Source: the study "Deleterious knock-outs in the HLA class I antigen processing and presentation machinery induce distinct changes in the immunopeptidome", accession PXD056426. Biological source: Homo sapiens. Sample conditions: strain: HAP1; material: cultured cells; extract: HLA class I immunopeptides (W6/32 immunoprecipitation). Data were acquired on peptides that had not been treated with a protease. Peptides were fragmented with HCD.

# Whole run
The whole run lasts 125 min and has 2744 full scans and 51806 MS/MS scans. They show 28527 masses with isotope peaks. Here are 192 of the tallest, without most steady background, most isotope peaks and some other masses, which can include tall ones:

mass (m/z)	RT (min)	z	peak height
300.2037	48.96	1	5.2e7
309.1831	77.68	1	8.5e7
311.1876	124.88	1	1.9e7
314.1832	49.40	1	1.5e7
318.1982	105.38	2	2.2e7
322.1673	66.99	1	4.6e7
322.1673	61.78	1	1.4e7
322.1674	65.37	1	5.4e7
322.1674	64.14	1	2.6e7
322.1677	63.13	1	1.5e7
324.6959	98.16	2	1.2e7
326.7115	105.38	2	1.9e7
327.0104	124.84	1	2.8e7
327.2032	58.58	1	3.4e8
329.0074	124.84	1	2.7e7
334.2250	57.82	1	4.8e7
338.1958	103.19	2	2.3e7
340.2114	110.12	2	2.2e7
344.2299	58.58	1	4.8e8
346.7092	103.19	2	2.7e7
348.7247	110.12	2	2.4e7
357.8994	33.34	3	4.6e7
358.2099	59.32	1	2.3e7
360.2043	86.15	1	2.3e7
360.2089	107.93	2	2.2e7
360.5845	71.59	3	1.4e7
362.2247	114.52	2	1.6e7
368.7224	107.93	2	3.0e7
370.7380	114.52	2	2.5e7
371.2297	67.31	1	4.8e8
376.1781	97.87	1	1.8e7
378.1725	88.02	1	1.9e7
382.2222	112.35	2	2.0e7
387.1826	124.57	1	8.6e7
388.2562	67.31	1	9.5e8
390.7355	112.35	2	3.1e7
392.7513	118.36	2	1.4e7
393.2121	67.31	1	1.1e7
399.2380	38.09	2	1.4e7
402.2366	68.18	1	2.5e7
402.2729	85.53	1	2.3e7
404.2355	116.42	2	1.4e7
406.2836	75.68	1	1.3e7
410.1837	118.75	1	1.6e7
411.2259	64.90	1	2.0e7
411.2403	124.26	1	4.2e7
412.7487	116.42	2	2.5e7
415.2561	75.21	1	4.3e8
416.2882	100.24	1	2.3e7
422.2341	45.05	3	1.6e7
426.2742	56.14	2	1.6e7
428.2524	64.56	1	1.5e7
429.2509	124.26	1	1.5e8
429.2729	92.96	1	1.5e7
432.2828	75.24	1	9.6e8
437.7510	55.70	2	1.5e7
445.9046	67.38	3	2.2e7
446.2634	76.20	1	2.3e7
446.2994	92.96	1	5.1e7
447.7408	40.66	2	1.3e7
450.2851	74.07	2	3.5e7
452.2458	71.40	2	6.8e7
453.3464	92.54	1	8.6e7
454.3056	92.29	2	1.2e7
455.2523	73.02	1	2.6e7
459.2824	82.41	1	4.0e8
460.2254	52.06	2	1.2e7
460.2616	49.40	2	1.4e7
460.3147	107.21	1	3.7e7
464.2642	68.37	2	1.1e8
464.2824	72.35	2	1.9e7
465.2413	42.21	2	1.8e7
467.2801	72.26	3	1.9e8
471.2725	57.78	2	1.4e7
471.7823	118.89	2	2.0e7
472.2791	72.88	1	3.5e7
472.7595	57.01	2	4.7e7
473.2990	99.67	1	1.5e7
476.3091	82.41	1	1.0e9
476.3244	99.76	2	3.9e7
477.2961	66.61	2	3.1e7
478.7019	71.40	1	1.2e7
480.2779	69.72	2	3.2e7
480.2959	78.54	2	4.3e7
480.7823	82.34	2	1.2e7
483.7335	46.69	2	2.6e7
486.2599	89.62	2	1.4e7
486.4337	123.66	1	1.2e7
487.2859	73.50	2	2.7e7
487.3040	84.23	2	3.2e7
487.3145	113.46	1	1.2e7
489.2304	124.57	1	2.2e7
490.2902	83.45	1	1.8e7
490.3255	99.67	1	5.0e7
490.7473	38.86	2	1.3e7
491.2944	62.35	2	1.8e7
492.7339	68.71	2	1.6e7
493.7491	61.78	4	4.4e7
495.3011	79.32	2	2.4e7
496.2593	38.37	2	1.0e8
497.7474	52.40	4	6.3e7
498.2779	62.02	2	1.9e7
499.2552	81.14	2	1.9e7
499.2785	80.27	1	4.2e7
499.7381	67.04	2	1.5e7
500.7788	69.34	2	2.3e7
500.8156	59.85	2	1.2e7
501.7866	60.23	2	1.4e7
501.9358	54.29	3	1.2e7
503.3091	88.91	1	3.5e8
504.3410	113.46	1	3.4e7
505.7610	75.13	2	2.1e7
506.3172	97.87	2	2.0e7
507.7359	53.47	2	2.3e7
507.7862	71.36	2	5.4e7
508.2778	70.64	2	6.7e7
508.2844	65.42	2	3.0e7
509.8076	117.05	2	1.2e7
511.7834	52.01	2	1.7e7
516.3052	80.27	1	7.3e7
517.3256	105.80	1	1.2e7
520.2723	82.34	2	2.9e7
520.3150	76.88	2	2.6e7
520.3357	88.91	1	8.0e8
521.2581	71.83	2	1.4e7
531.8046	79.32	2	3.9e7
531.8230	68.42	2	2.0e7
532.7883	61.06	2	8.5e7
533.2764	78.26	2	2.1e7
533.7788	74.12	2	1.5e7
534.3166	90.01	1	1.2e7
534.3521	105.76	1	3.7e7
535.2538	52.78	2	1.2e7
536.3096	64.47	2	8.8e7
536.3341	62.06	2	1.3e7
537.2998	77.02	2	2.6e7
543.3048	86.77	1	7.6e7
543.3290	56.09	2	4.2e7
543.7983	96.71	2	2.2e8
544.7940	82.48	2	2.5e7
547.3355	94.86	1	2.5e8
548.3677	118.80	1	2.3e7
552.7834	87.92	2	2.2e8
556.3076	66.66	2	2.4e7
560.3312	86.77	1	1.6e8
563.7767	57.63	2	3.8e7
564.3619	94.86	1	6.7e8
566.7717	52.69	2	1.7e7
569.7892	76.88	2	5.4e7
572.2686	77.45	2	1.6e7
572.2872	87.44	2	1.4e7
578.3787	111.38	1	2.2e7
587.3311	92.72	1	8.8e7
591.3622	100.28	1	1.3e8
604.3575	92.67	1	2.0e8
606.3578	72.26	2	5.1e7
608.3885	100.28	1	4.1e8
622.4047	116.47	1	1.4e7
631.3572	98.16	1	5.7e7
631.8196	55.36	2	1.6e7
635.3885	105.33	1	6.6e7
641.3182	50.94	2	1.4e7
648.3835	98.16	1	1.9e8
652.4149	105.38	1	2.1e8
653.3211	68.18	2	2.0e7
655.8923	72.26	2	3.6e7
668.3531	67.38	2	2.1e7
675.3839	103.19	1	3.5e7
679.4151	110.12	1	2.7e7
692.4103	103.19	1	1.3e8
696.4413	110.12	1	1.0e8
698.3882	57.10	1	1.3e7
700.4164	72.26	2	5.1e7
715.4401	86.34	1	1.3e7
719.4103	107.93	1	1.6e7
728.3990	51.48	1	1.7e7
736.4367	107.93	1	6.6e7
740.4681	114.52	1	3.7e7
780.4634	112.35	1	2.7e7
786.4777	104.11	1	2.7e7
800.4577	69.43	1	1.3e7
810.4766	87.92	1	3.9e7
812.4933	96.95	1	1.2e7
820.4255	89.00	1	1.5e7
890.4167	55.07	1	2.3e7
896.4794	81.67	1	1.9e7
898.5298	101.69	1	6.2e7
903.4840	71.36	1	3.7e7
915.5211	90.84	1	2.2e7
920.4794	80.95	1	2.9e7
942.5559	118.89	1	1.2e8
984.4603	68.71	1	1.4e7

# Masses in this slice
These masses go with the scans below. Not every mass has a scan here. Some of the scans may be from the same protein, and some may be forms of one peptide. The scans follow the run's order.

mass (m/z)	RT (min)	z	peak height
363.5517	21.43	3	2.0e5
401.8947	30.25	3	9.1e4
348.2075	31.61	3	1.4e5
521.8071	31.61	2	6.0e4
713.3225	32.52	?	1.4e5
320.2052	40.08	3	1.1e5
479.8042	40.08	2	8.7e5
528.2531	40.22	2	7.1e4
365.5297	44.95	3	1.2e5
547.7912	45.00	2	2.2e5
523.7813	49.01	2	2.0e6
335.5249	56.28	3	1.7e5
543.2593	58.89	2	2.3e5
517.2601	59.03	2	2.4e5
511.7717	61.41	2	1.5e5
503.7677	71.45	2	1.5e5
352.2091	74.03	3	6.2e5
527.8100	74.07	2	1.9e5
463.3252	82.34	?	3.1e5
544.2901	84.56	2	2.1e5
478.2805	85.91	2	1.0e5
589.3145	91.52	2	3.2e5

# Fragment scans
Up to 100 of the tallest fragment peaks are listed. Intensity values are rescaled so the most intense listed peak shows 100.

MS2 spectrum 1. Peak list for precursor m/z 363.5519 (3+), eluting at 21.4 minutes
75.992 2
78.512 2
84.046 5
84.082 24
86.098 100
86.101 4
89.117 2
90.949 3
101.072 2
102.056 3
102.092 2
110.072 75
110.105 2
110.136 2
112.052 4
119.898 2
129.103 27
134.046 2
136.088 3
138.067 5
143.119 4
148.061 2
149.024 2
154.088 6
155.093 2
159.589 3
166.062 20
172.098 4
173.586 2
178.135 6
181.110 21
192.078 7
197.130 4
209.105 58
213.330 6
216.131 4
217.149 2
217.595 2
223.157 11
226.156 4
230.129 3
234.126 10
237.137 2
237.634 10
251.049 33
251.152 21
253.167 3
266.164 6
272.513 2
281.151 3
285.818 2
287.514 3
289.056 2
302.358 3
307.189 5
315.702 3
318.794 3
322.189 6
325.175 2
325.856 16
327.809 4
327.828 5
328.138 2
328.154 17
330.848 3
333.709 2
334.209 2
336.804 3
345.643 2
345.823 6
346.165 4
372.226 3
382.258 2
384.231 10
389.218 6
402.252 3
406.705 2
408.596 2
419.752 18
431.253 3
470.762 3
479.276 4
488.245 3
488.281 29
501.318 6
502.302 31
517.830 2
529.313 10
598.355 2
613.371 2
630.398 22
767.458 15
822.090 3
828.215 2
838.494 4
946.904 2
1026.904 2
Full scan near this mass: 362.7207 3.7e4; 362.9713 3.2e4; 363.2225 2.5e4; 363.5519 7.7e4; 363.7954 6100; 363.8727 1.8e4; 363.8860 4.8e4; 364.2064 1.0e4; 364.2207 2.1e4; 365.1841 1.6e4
Ion assignments: 86.098 imm(L/I), 110.072 imm(H), 209.105 internal HA, 502.302 y4+, 488.281 y8++, 84.082 imm(K-NH3), 630.398 y5+, 181.110 internal HA-CO, 251.152 b2+, 419.752 y7++, 325.856 y8+++, 767.458 y6+, 223.157 a2+, 384.231 y6++, 322.189 b3+, 266.164 internal HK, 389.218 y3+, 307.189 y5-NH3++, 479.276 y8-H2O++, 838.494 y7+, 346.165 internal HAH, 315.702 y5++, 230.129 b4++, 613.371 y5-NH3+, 134.046 y1+
Putative peptide: LHAHKLRVD
Reliability: 99%
Source protein: Hemoglobin subunit alpha (HBA1, P69905) (or a close relative)

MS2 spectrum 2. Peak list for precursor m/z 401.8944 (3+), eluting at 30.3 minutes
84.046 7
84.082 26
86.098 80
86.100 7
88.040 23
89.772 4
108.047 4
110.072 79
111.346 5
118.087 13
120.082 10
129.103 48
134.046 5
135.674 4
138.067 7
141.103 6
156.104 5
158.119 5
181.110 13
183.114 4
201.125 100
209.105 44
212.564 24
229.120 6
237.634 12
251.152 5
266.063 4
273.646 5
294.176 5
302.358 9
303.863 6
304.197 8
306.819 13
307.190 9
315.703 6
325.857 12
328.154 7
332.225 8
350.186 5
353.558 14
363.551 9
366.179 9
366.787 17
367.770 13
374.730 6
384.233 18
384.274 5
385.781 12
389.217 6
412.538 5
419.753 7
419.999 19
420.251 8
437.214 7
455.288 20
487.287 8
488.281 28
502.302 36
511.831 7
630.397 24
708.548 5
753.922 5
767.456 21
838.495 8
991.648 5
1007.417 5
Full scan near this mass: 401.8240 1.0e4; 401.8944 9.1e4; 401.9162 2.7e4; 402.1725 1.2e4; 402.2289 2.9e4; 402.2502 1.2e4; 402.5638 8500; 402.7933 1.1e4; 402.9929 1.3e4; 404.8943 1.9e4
Relative to scan 1, this peptide measures about 115.03 Da heavier. Recurring here: scan 1's y5+, y5++, y6+, y6++, y7+, y7++, y8++ and y8+++. Moved by the same mass: scan 1's b2+ to 366.179 (b3+ here), b3+ to 437.214 (b4+ here).
Ion assignments: 201.125 a2+, 86.098 imm(L/I), 110.072 imm(H), 209.105 internal HA, 502.302 y4+, 488.281 y8++, 84.082 imm(K-NH3), 630.397 y5+, 88.040 a1+, 767.456 y6+, 384.233 y6++, 181.110 internal HA-CO, 325.857 y8+++, 307.190 y5-NH3++, 366.179 b3+, 363.551 y9+++, 838.495 y7+, 419.753 y7++, 437.214 b4+, 315.703 y5++, 389.217 y3+, 229.120 b2+, 251.152 internal LH, 134.046 y1+
Putative peptide: DLHAHKLRVD
Reliability: 99%
Source protein: Hemoglobin subunit alpha (HBA1, P69905) (or a close relative)

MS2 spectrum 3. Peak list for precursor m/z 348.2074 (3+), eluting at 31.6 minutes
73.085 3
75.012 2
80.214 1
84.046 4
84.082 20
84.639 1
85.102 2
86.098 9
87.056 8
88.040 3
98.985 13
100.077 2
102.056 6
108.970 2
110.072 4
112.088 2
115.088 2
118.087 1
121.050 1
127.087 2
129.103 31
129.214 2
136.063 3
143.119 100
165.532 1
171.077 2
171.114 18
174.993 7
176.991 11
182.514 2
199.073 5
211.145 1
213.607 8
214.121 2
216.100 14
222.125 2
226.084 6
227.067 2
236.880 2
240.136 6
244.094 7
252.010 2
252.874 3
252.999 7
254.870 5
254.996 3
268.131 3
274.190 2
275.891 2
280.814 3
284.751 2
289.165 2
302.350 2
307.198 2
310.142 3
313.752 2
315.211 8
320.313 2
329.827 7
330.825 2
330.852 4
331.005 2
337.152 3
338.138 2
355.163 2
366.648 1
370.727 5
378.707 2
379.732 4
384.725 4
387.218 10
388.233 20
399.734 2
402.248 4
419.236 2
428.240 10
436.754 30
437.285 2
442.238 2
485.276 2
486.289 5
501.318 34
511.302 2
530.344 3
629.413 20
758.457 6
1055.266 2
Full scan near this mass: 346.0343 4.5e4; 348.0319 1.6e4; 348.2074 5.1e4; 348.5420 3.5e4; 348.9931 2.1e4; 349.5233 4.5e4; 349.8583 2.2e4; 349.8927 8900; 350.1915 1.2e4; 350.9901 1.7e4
Ion assignments: 143.119 a2+, 501.318 y4+, 436.754 y7++, 84.082 imm(K-NH3), 629.413 y5+, 388.233 y3+, 171.114 b2+, 216.100 internal NE-CO, 428.240 y7-NH3++, 86.098 imm(L/I), 87.056 imm(N), 315.211 y5++, 244.094 internal NE, 102.056 imm(E), 758.457 y6+, 226.084 internal NE-H2O, 486.289 y8++, 370.727 y6-H2O++, 379.732 y6++, 84.046 imm(E-H2O), 268.131 b3-NH3+, 274.190 y2+, 214.121 internal VN, 100.077 y1-H2O+, 485.276 internal NEKI, 112.088 imm(R-NH3), 118.087 y1+
Putative peptide: AVNEKINRV
Reliability: 99%
Source protein: Pantothenate kinase 3 (PANK3, Q9H999)

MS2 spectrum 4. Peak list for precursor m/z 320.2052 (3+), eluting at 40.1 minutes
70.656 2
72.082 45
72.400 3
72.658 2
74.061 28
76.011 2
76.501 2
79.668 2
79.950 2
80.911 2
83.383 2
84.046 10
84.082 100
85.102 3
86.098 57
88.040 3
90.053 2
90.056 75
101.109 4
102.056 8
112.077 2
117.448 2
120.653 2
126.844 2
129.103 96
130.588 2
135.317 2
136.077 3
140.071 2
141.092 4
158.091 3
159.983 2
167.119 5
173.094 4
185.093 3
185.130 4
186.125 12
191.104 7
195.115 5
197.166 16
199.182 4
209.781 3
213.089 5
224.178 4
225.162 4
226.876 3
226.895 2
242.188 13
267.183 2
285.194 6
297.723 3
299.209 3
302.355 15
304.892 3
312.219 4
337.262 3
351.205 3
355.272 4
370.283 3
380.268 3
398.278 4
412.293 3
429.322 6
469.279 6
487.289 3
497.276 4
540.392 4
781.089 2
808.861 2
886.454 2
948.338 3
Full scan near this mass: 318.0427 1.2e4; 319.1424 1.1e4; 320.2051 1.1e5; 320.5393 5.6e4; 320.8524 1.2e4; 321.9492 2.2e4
Ion assignments: 84.082 imm(K-NH3), 90.056 y1+, 86.098 imm(L/I), 72.082 imm(V), 74.061 imm(T), 242.188 b2+, 84.046 imm(E-H2O), 102.056 imm(E), 191.104 y2+, 285.194 internal GKV, 355.272 b3+, 101.109 a1+, 173.094 y2-H2O+, 225.162 b2-NH3+, 224.178 b2-H2O+, 540.392 b5+, 398.278 internal LGKV, 412.293 b4+, 337.262 b3-H2O+, 299.209 internal LGK
Putative peptide: KLLGKVETA
Reliability: 99%
Source protein: TELO2-interacting protein 2 (TTI2, Q6NXR4)

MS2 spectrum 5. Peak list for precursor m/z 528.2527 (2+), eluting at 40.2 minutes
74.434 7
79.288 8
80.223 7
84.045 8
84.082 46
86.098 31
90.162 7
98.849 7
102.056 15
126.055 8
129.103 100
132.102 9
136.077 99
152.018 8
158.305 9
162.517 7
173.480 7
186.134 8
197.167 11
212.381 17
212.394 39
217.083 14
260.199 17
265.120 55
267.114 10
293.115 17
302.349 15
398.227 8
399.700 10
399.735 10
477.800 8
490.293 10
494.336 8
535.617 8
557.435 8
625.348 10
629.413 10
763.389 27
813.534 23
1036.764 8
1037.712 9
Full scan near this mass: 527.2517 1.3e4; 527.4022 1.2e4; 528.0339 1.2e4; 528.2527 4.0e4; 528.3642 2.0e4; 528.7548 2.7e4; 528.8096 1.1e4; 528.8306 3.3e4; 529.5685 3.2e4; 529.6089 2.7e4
Ion assignments: 136.077 imm(Y), 265.120 a2+, 84.082 imm(K-NH3), 86.098 imm(L/I), 763.389 y7+, 260.199 y2+, 293.115 b2+, 102.056 imm(E), 490.293 y4+, 132.102 y1+, 84.045 imm(E-H2O)
Putative peptide: YESGETEKL
Reliability: 95%
Source protein: Regulator of microtubule dynamics protein 1 (RMDN1, Q96DB5)

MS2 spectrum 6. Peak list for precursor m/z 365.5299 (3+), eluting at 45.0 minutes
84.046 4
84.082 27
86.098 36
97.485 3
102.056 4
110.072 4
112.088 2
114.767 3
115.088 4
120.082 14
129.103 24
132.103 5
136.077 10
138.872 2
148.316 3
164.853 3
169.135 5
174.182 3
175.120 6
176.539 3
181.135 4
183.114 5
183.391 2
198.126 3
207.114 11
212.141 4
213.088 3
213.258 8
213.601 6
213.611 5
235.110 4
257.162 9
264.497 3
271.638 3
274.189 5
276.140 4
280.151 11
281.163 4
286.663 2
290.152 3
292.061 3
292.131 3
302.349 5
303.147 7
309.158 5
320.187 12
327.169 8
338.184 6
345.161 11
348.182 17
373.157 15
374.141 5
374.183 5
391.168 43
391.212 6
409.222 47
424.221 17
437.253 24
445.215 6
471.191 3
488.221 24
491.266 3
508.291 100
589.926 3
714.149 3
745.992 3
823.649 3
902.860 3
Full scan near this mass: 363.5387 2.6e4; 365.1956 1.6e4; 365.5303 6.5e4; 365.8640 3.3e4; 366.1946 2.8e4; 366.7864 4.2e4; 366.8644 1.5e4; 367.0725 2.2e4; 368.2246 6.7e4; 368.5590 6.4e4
Ion assignments: 508.291 y4+, 391.168 b3+, 84.082 imm(K-NH3), 437.253 y3+, 488.221 b4+, 424.221 b4-CH4SO+, 373.157 b3-H2O+, 136.077 imm(Y), 257.162 y2-NH3+, 327.169 b3-CH4SO+, 391.212 internal AYR, 274.189 y2+, 374.141 b3-NH3+, 212.141 b2-CH4SO+, 276.140 b2+, 491.266 y4-NH3+, 471.191 b4-NH3+, 112.088 imm(R-NH3)
Putative peptide: KM[Oxidation]DPVAYRV
Reliability: 99%
Source protein: Glutamine--tRNA ligase (QARS1, P47897)

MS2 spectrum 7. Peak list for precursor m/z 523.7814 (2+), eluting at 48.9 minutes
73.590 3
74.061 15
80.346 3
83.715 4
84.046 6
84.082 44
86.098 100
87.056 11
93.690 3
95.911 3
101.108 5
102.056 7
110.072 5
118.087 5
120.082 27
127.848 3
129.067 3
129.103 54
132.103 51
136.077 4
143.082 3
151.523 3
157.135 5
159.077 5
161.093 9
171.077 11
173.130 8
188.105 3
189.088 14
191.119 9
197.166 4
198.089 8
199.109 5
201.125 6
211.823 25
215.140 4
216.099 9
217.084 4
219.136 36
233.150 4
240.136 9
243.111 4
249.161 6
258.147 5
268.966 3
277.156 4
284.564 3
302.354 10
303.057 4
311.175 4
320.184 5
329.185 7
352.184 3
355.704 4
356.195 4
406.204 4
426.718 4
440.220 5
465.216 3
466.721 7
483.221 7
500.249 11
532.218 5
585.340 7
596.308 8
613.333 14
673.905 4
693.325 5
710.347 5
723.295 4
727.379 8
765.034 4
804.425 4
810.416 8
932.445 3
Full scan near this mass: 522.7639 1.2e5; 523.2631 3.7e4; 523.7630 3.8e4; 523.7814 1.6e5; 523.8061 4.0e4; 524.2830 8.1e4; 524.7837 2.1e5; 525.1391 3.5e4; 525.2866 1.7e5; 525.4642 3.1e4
Ion assignments: 86.098 imm(L/I), 132.103 y1+, 84.082 imm(K-NH3), 219.136 y2+, 74.061 imm(T), 613.333 b6+, 189.088 internal TS, 500.249 b5+, 87.056 imm(N), 171.077 internal TS-H2O, 161.093 internal TS-CO, 216.099 internal NT, 240.136 b2-H2O+, 596.308 b6-NH3+, 198.089 internal NT-H2O, 727.379 b7+, 810.416 b8-H2O+, 585.340 a6+, 102.056 imm(E), 329.185 b3+, 483.221 b5-NH3+, 201.125 y2-H2O+, 84.046 imm(E-H2O), 710.347 b7-NH3+, 258.147 b2+, 320.184 y3+, 101.108 a1+, 356.195 internal AGNI, 311.175 b3-H2O+, 406.204 b8-NH3++, 243.111 internal AGN, 129.067 internal AG, 188.105 internal NT-CO
Putative peptide: KEAGNINTSL
Reliability: 99%
Source protein: Kinesin-like protein KIF20A (KIF20A, O95235)

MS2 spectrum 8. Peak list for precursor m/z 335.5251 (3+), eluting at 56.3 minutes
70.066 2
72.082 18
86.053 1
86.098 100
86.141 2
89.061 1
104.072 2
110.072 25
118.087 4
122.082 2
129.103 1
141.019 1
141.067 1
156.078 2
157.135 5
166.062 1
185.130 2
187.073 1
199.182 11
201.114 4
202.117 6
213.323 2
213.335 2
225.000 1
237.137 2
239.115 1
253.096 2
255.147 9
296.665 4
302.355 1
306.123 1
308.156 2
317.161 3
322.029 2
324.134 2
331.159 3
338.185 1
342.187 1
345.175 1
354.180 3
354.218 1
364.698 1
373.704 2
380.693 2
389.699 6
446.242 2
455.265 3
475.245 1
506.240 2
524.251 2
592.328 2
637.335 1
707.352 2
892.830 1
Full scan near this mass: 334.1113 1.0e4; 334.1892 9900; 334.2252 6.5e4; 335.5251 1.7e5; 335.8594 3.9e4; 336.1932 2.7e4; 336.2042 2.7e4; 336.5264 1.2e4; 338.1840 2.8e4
Ion assignments: 86.098 imm(L/I), 110.072 imm(H), 72.082 imm(V), 199.182 a2+, 255.147 y2+, 389.699 y7++, 157.135 internal LA-CO, 118.087 y1+, 296.665 y5++, 455.265 y4+, 354.180 y6++, 185.130 internal LA, 237.137 y2-H2O+, 380.693 y7-H2O++, 446.242 y8++, 707.352 y6+, 253.096 internal DH, 592.328 y5+, 324.134 internal ADH, 475.245 internal HTVH, 338.185 internal HTV, 239.115 internal HT, 187.073 internal AD, 345.175 y6-H2O++, 354.218 y3+
Putative peptide: LLADHTVHV
Reliability: 99%
Source protein: Rho GTPase-activating protein 11A (ARHGAP11A, Q6P4F7) (or a close relative)

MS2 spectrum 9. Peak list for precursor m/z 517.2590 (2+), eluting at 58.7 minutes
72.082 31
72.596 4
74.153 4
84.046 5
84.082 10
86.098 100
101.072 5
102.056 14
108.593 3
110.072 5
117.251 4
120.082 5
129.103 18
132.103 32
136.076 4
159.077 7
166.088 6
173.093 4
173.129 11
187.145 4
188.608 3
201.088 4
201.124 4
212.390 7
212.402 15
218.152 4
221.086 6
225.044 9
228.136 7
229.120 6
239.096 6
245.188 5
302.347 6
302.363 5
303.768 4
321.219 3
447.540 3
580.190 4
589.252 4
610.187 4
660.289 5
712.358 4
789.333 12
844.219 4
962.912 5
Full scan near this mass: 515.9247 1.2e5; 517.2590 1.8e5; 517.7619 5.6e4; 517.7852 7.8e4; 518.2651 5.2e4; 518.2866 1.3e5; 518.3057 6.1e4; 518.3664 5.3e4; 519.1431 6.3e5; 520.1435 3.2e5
Ion assignments: 86.098 imm(L/I), 132.103 y1+, 102.056 imm(E), 789.333 b7+, 84.082 imm(K-NH3), 84.046 imm(E-H2O), 245.188 y2+, 660.289 b6+, 589.252 b5+
Putative peptide: KESEDAELL
Reliability: 98%
Source protein: Regulator of microtubule dynamics protein 1 (RMDN1, Q96DB5)

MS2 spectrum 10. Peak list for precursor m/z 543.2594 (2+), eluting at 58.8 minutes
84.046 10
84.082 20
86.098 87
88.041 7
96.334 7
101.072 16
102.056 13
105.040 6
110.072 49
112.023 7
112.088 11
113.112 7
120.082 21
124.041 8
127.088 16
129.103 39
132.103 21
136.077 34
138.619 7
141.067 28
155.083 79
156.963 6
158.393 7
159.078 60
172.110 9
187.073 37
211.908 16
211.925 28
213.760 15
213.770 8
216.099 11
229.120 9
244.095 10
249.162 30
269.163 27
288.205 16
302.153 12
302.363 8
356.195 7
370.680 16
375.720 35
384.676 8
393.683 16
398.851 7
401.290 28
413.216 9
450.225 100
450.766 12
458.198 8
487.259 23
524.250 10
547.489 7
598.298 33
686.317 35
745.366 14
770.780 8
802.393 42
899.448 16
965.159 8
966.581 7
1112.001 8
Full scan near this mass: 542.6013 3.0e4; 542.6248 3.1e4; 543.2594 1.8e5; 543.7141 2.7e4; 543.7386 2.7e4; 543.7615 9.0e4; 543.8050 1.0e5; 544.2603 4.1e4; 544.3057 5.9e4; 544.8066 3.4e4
Ion assignments: 450.225 y9++, 86.098 imm(L/I), 155.083 internal PG, 159.078 a2+, 110.072 imm(H), 802.393 y8+, 187.073 b2+, 598.298 y6+, 269.163 y2+, 132.103 y1+, 120.082 imm(F), 127.088 internal PG-CO, 899.448 y9+, 101.072 imm(Q), 745.366 y7+, 102.056 imm(E), 302.153 internal PGF, 84.046 imm(E-H2O), 524.250 y5-NH3+, 413.216 y4+, 356.195 y3+
Putative peptide: GEPGFGQGSHL
Reliability: 99%
Source protein: ATPase family AAA domain-containing protein 2 (ATAD2, Q6PL18)

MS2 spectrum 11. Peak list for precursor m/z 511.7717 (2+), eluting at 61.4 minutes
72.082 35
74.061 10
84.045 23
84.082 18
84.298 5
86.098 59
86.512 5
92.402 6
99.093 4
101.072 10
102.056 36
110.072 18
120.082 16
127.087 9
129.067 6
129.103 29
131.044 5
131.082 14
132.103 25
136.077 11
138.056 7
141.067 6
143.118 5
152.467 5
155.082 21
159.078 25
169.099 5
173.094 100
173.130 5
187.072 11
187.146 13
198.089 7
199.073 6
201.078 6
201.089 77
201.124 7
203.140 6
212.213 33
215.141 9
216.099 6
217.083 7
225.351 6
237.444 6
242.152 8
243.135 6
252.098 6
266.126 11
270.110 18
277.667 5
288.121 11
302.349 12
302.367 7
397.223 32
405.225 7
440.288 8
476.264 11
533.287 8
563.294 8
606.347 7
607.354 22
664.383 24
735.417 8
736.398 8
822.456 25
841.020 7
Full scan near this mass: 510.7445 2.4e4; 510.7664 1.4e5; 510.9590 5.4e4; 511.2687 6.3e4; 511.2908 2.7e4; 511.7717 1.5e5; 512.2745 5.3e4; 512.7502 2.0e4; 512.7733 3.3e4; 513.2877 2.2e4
Ion assignments: 173.094 a2+, 201.089 b2+, 86.098 imm(L/I), 102.056 imm(E), 397.223 y3+, 822.456 y8+, 159.078 internal SA, 132.103 y1+, 664.383 y6+, 84.045 imm(E-H2O), 155.082 internal GP, 270.110 b3-H2O+, 110.072 imm(H), 131.082 internal SA-CO, 266.126 internal HQ, 476.264 internal PLHQ, 288.121 b3+, 101.072 imm(Q), 127.087 internal GP-CO, 242.152 y2-H2O+, 735.417 y7+, 198.089 internal SAG-H2O, 405.225 internal GPLH, 217.083 internal ES, 141.067 internal SA-H2O, 216.099 internal SAG, 243.135 y2-NH3+, 199.073 internal ES-H2O, 129.067 internal AG
Putative peptide: AESAGPLHQL
Reliability: 99%
Source protein: Zinc transporter ZIP1 (SLC39A1, Q9NY26)

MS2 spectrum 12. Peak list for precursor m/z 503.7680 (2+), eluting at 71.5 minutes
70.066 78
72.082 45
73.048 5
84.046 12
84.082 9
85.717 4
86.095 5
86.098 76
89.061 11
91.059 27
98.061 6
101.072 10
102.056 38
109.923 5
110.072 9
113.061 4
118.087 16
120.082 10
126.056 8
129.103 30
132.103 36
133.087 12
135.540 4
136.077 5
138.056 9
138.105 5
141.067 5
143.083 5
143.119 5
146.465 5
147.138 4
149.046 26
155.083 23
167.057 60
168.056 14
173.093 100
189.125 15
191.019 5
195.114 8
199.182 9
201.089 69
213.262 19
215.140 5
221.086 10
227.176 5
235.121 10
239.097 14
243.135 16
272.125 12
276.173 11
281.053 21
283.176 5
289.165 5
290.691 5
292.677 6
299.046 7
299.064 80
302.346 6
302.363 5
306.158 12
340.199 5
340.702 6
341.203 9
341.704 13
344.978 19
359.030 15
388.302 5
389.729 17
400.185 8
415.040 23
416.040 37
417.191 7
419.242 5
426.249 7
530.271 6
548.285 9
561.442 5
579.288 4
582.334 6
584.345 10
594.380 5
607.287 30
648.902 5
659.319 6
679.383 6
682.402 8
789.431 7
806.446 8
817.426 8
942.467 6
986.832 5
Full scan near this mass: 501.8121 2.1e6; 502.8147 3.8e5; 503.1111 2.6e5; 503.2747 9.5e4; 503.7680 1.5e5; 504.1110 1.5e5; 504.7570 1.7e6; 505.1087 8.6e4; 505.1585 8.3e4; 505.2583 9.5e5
Ion assignments: -
Putative peptide: no reliable match

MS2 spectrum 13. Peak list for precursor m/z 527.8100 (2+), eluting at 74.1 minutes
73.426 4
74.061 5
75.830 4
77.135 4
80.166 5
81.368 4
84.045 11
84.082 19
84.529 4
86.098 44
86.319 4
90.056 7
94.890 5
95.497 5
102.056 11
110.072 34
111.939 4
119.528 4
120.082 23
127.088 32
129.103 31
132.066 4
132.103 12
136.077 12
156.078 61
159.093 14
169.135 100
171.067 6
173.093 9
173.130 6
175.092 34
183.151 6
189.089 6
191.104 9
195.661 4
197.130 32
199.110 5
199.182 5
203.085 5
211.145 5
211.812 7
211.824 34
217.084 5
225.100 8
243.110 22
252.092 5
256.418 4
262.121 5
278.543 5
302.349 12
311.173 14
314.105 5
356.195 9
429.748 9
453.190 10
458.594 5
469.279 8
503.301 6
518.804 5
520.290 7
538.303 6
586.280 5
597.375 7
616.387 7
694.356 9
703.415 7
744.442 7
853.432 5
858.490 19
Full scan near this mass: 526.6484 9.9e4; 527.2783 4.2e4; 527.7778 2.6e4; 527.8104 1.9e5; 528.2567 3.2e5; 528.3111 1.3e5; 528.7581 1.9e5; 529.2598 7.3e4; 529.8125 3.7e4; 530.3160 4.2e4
Ion assignments: 169.135 a2+, 156.078 y1+, 86.098 imm(L/I), 110.072 imm(H), 197.130 b2+, 120.082 imm(F), 243.110 y2+, 858.490 y7+, 84.082 imm(K-NH3), 311.173 b3+, 429.748 y7++, 356.195 y3+, 225.100 y2-H2O+, 469.279 y4+, 744.442 y6+, 597.375 y5+, 503.301 internal NFKL, 518.804 prec-H2O++, 262.121 internal NF
Putative peptide: PVNFKLLSH
Reliability: 99%
Source protein: Hemoglobin subunit alpha (HBA1, P69905) (or a close relative)

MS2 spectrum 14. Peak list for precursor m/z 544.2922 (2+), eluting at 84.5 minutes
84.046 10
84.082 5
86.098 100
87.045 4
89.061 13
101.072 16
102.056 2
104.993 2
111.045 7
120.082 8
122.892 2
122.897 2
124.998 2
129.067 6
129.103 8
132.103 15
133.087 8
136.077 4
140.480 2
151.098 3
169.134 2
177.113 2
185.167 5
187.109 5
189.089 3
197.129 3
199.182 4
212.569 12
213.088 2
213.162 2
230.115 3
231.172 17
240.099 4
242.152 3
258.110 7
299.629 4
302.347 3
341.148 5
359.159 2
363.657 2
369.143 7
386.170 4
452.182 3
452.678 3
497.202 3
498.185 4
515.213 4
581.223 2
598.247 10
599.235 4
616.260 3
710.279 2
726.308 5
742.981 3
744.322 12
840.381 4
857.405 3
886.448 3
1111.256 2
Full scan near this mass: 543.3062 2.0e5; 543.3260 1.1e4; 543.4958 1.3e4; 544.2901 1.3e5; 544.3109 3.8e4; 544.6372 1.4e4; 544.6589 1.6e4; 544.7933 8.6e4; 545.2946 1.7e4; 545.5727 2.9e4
Ion assignments: 86.098 imm(L/I), 231.172 y2+, 101.072 a1+, 132.103 y1+, 744.322 b6+, 84.046 imm(E-H2O), 598.247 b5-H2O+, 369.143 b3-NH3+, 258.110 b2+, 726.308 b6-H2O+, 341.148 internal QET-H2O, 515.213 b4+, 840.381 b7-NH3+, 599.235 b5-NH3+, 240.099 b2-H2O+, 386.170 b3+, 498.185 b4-NH3+, 616.260 b5+, 230.115 a2+, 497.202 b4-H2O+, 857.405 b7+, 242.152 internal QI, 213.162 y2-H2O+, 359.159 internal QET, 102.056 imm(E)
Putative peptide: QEQETQIVL
Reliability: 99%
Source protein: Bifunctional 3'-5' exonuclease/ATP-dependent helicase WRN (WRN, Q14191)

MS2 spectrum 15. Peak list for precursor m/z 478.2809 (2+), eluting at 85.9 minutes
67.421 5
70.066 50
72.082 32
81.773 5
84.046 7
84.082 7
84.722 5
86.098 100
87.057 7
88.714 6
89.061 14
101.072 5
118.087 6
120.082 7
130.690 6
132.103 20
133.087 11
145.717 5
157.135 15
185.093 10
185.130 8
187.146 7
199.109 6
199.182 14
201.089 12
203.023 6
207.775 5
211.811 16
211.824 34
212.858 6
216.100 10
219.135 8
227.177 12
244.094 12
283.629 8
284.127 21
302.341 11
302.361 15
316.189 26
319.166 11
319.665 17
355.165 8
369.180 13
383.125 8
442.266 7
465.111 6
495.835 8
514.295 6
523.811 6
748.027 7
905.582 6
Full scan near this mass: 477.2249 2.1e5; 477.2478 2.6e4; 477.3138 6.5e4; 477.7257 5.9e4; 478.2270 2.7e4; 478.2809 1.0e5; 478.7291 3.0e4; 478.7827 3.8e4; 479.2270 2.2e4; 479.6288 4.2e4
Ion assignments: 86.098 imm(L/I), 70.066 imm(P), 316.189 y3+, 132.103 y1+, 199.182 a2+, 227.177 b2+, 219.135 y2+, 84.046 imm(Q-NH3), 442.266 b4+, 514.295 y5+, 101.072 imm(Q)
Putative peptide: ILSQPTPSL
Reliability: 99%
Source protein: ATPase family AAA domain-containing protein 2 (ATAD2, Q6PL18)

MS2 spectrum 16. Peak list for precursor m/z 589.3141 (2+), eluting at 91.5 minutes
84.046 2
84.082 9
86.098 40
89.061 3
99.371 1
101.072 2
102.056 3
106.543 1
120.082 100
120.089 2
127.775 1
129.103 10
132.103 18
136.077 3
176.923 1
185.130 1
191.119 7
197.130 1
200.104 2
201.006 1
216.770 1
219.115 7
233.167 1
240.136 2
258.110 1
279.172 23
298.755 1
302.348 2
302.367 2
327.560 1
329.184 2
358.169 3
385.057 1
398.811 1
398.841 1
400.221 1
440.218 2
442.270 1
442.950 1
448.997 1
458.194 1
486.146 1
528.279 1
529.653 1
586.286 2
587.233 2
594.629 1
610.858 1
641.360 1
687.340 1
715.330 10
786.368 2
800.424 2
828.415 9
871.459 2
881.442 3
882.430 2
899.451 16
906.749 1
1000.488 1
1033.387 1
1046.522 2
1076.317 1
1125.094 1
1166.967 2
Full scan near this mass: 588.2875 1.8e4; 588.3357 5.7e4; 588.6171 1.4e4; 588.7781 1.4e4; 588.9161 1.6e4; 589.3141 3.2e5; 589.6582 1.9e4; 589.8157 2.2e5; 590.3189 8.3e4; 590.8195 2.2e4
Ion assignments: 120.082 imm(F), 86.098 imm(L/I), 279.172 y2+, 132.103 y1+, 899.451 b8+, 715.330 b6+, 84.082 imm(K-NH3), 828.415 b7+, 191.119 internal AF-CO, 219.115 internal AF, 102.056 imm(E), 881.442 b8-H2O+, 358.169 b6++, 1046.522 b9+, 200.104 internal AQ, 800.424 a7+, 871.459 a8+, 882.430 b8-NH3+, 101.072 imm(Q), 586.286 b5+, 329.184 b3+, 84.046 imm(E-H2O), 240.136 b2-H2O+, 440.218 b4-NH3+, 687.340 a6+, 458.194 internal EAQE, 185.130 internal IA, 258.110 internal QE
Putative peptide: KEAQEEIAFL
Reliability: 99%
Source protein: Golgin subfamily B member 1 (GOLGB1, Q14789)

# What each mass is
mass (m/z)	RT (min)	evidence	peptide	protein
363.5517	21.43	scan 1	LHAHKLRVD	HBA1 (or a close relative)
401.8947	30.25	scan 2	DLHAHKLRVD	HBA1 (or a close relative)
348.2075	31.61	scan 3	AVNEKINRV	PANK3
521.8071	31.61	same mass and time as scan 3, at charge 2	AVNEKINRV	PANK3
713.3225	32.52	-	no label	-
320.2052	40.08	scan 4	KLLGKVETA	TTI2
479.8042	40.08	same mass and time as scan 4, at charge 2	KLLGKVETA	TTI2
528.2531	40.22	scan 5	YESGETEKL	RMDN1
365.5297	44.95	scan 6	KM[Oxidation]DPVAYRV	QARS1
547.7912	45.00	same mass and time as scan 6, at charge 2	KM[Oxidation]DPVAYRV	QARS1
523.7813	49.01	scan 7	KEAGNINTSL	KIF20A
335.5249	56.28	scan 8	LLADHTVHV	ARHGAP11A (or a close relative)
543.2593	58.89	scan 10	GEPGFGQGSHL	ATAD2
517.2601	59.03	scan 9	KESEDAELL	RMDN1
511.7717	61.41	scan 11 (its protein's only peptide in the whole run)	AESAGPLHQL	SLC39A1 (rests on one peptide)
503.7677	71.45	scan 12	no label	-
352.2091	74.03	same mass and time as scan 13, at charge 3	PVNFKLLSH	HBA1 (or a close relative)
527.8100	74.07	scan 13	PVNFKLLSH	HBA1 (or a close relative)
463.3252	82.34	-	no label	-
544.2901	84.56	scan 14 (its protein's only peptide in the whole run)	QEQETQIVL	WRN (rests on one peptide)
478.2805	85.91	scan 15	ILSQPTPSL	ATAD2
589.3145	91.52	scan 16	KEAQEEIAFL	GOLGB1

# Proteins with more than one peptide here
- Scans 1, 2 and 13: 3 peptides of Hemoglobin subunit alpha (HBA1, P69905). These scans cover residues 86-104 of its 142 residues. 1 of the peptides could also come from a close relative.
- Scans 5 and 9: 2 peptides of Regulator of microtubule dynamics protein 1 (RMDN1, Q96DB5). These scans cover residues 94-102 and 110-118 of its 314 residues.
- Scans 10 and 15: 2 peptides of ATPase family AAA domain-containing protein 2 (ATAD2, Q6PL18). These scans cover residues 799-809 and 1318-1326 of its 1390 residues.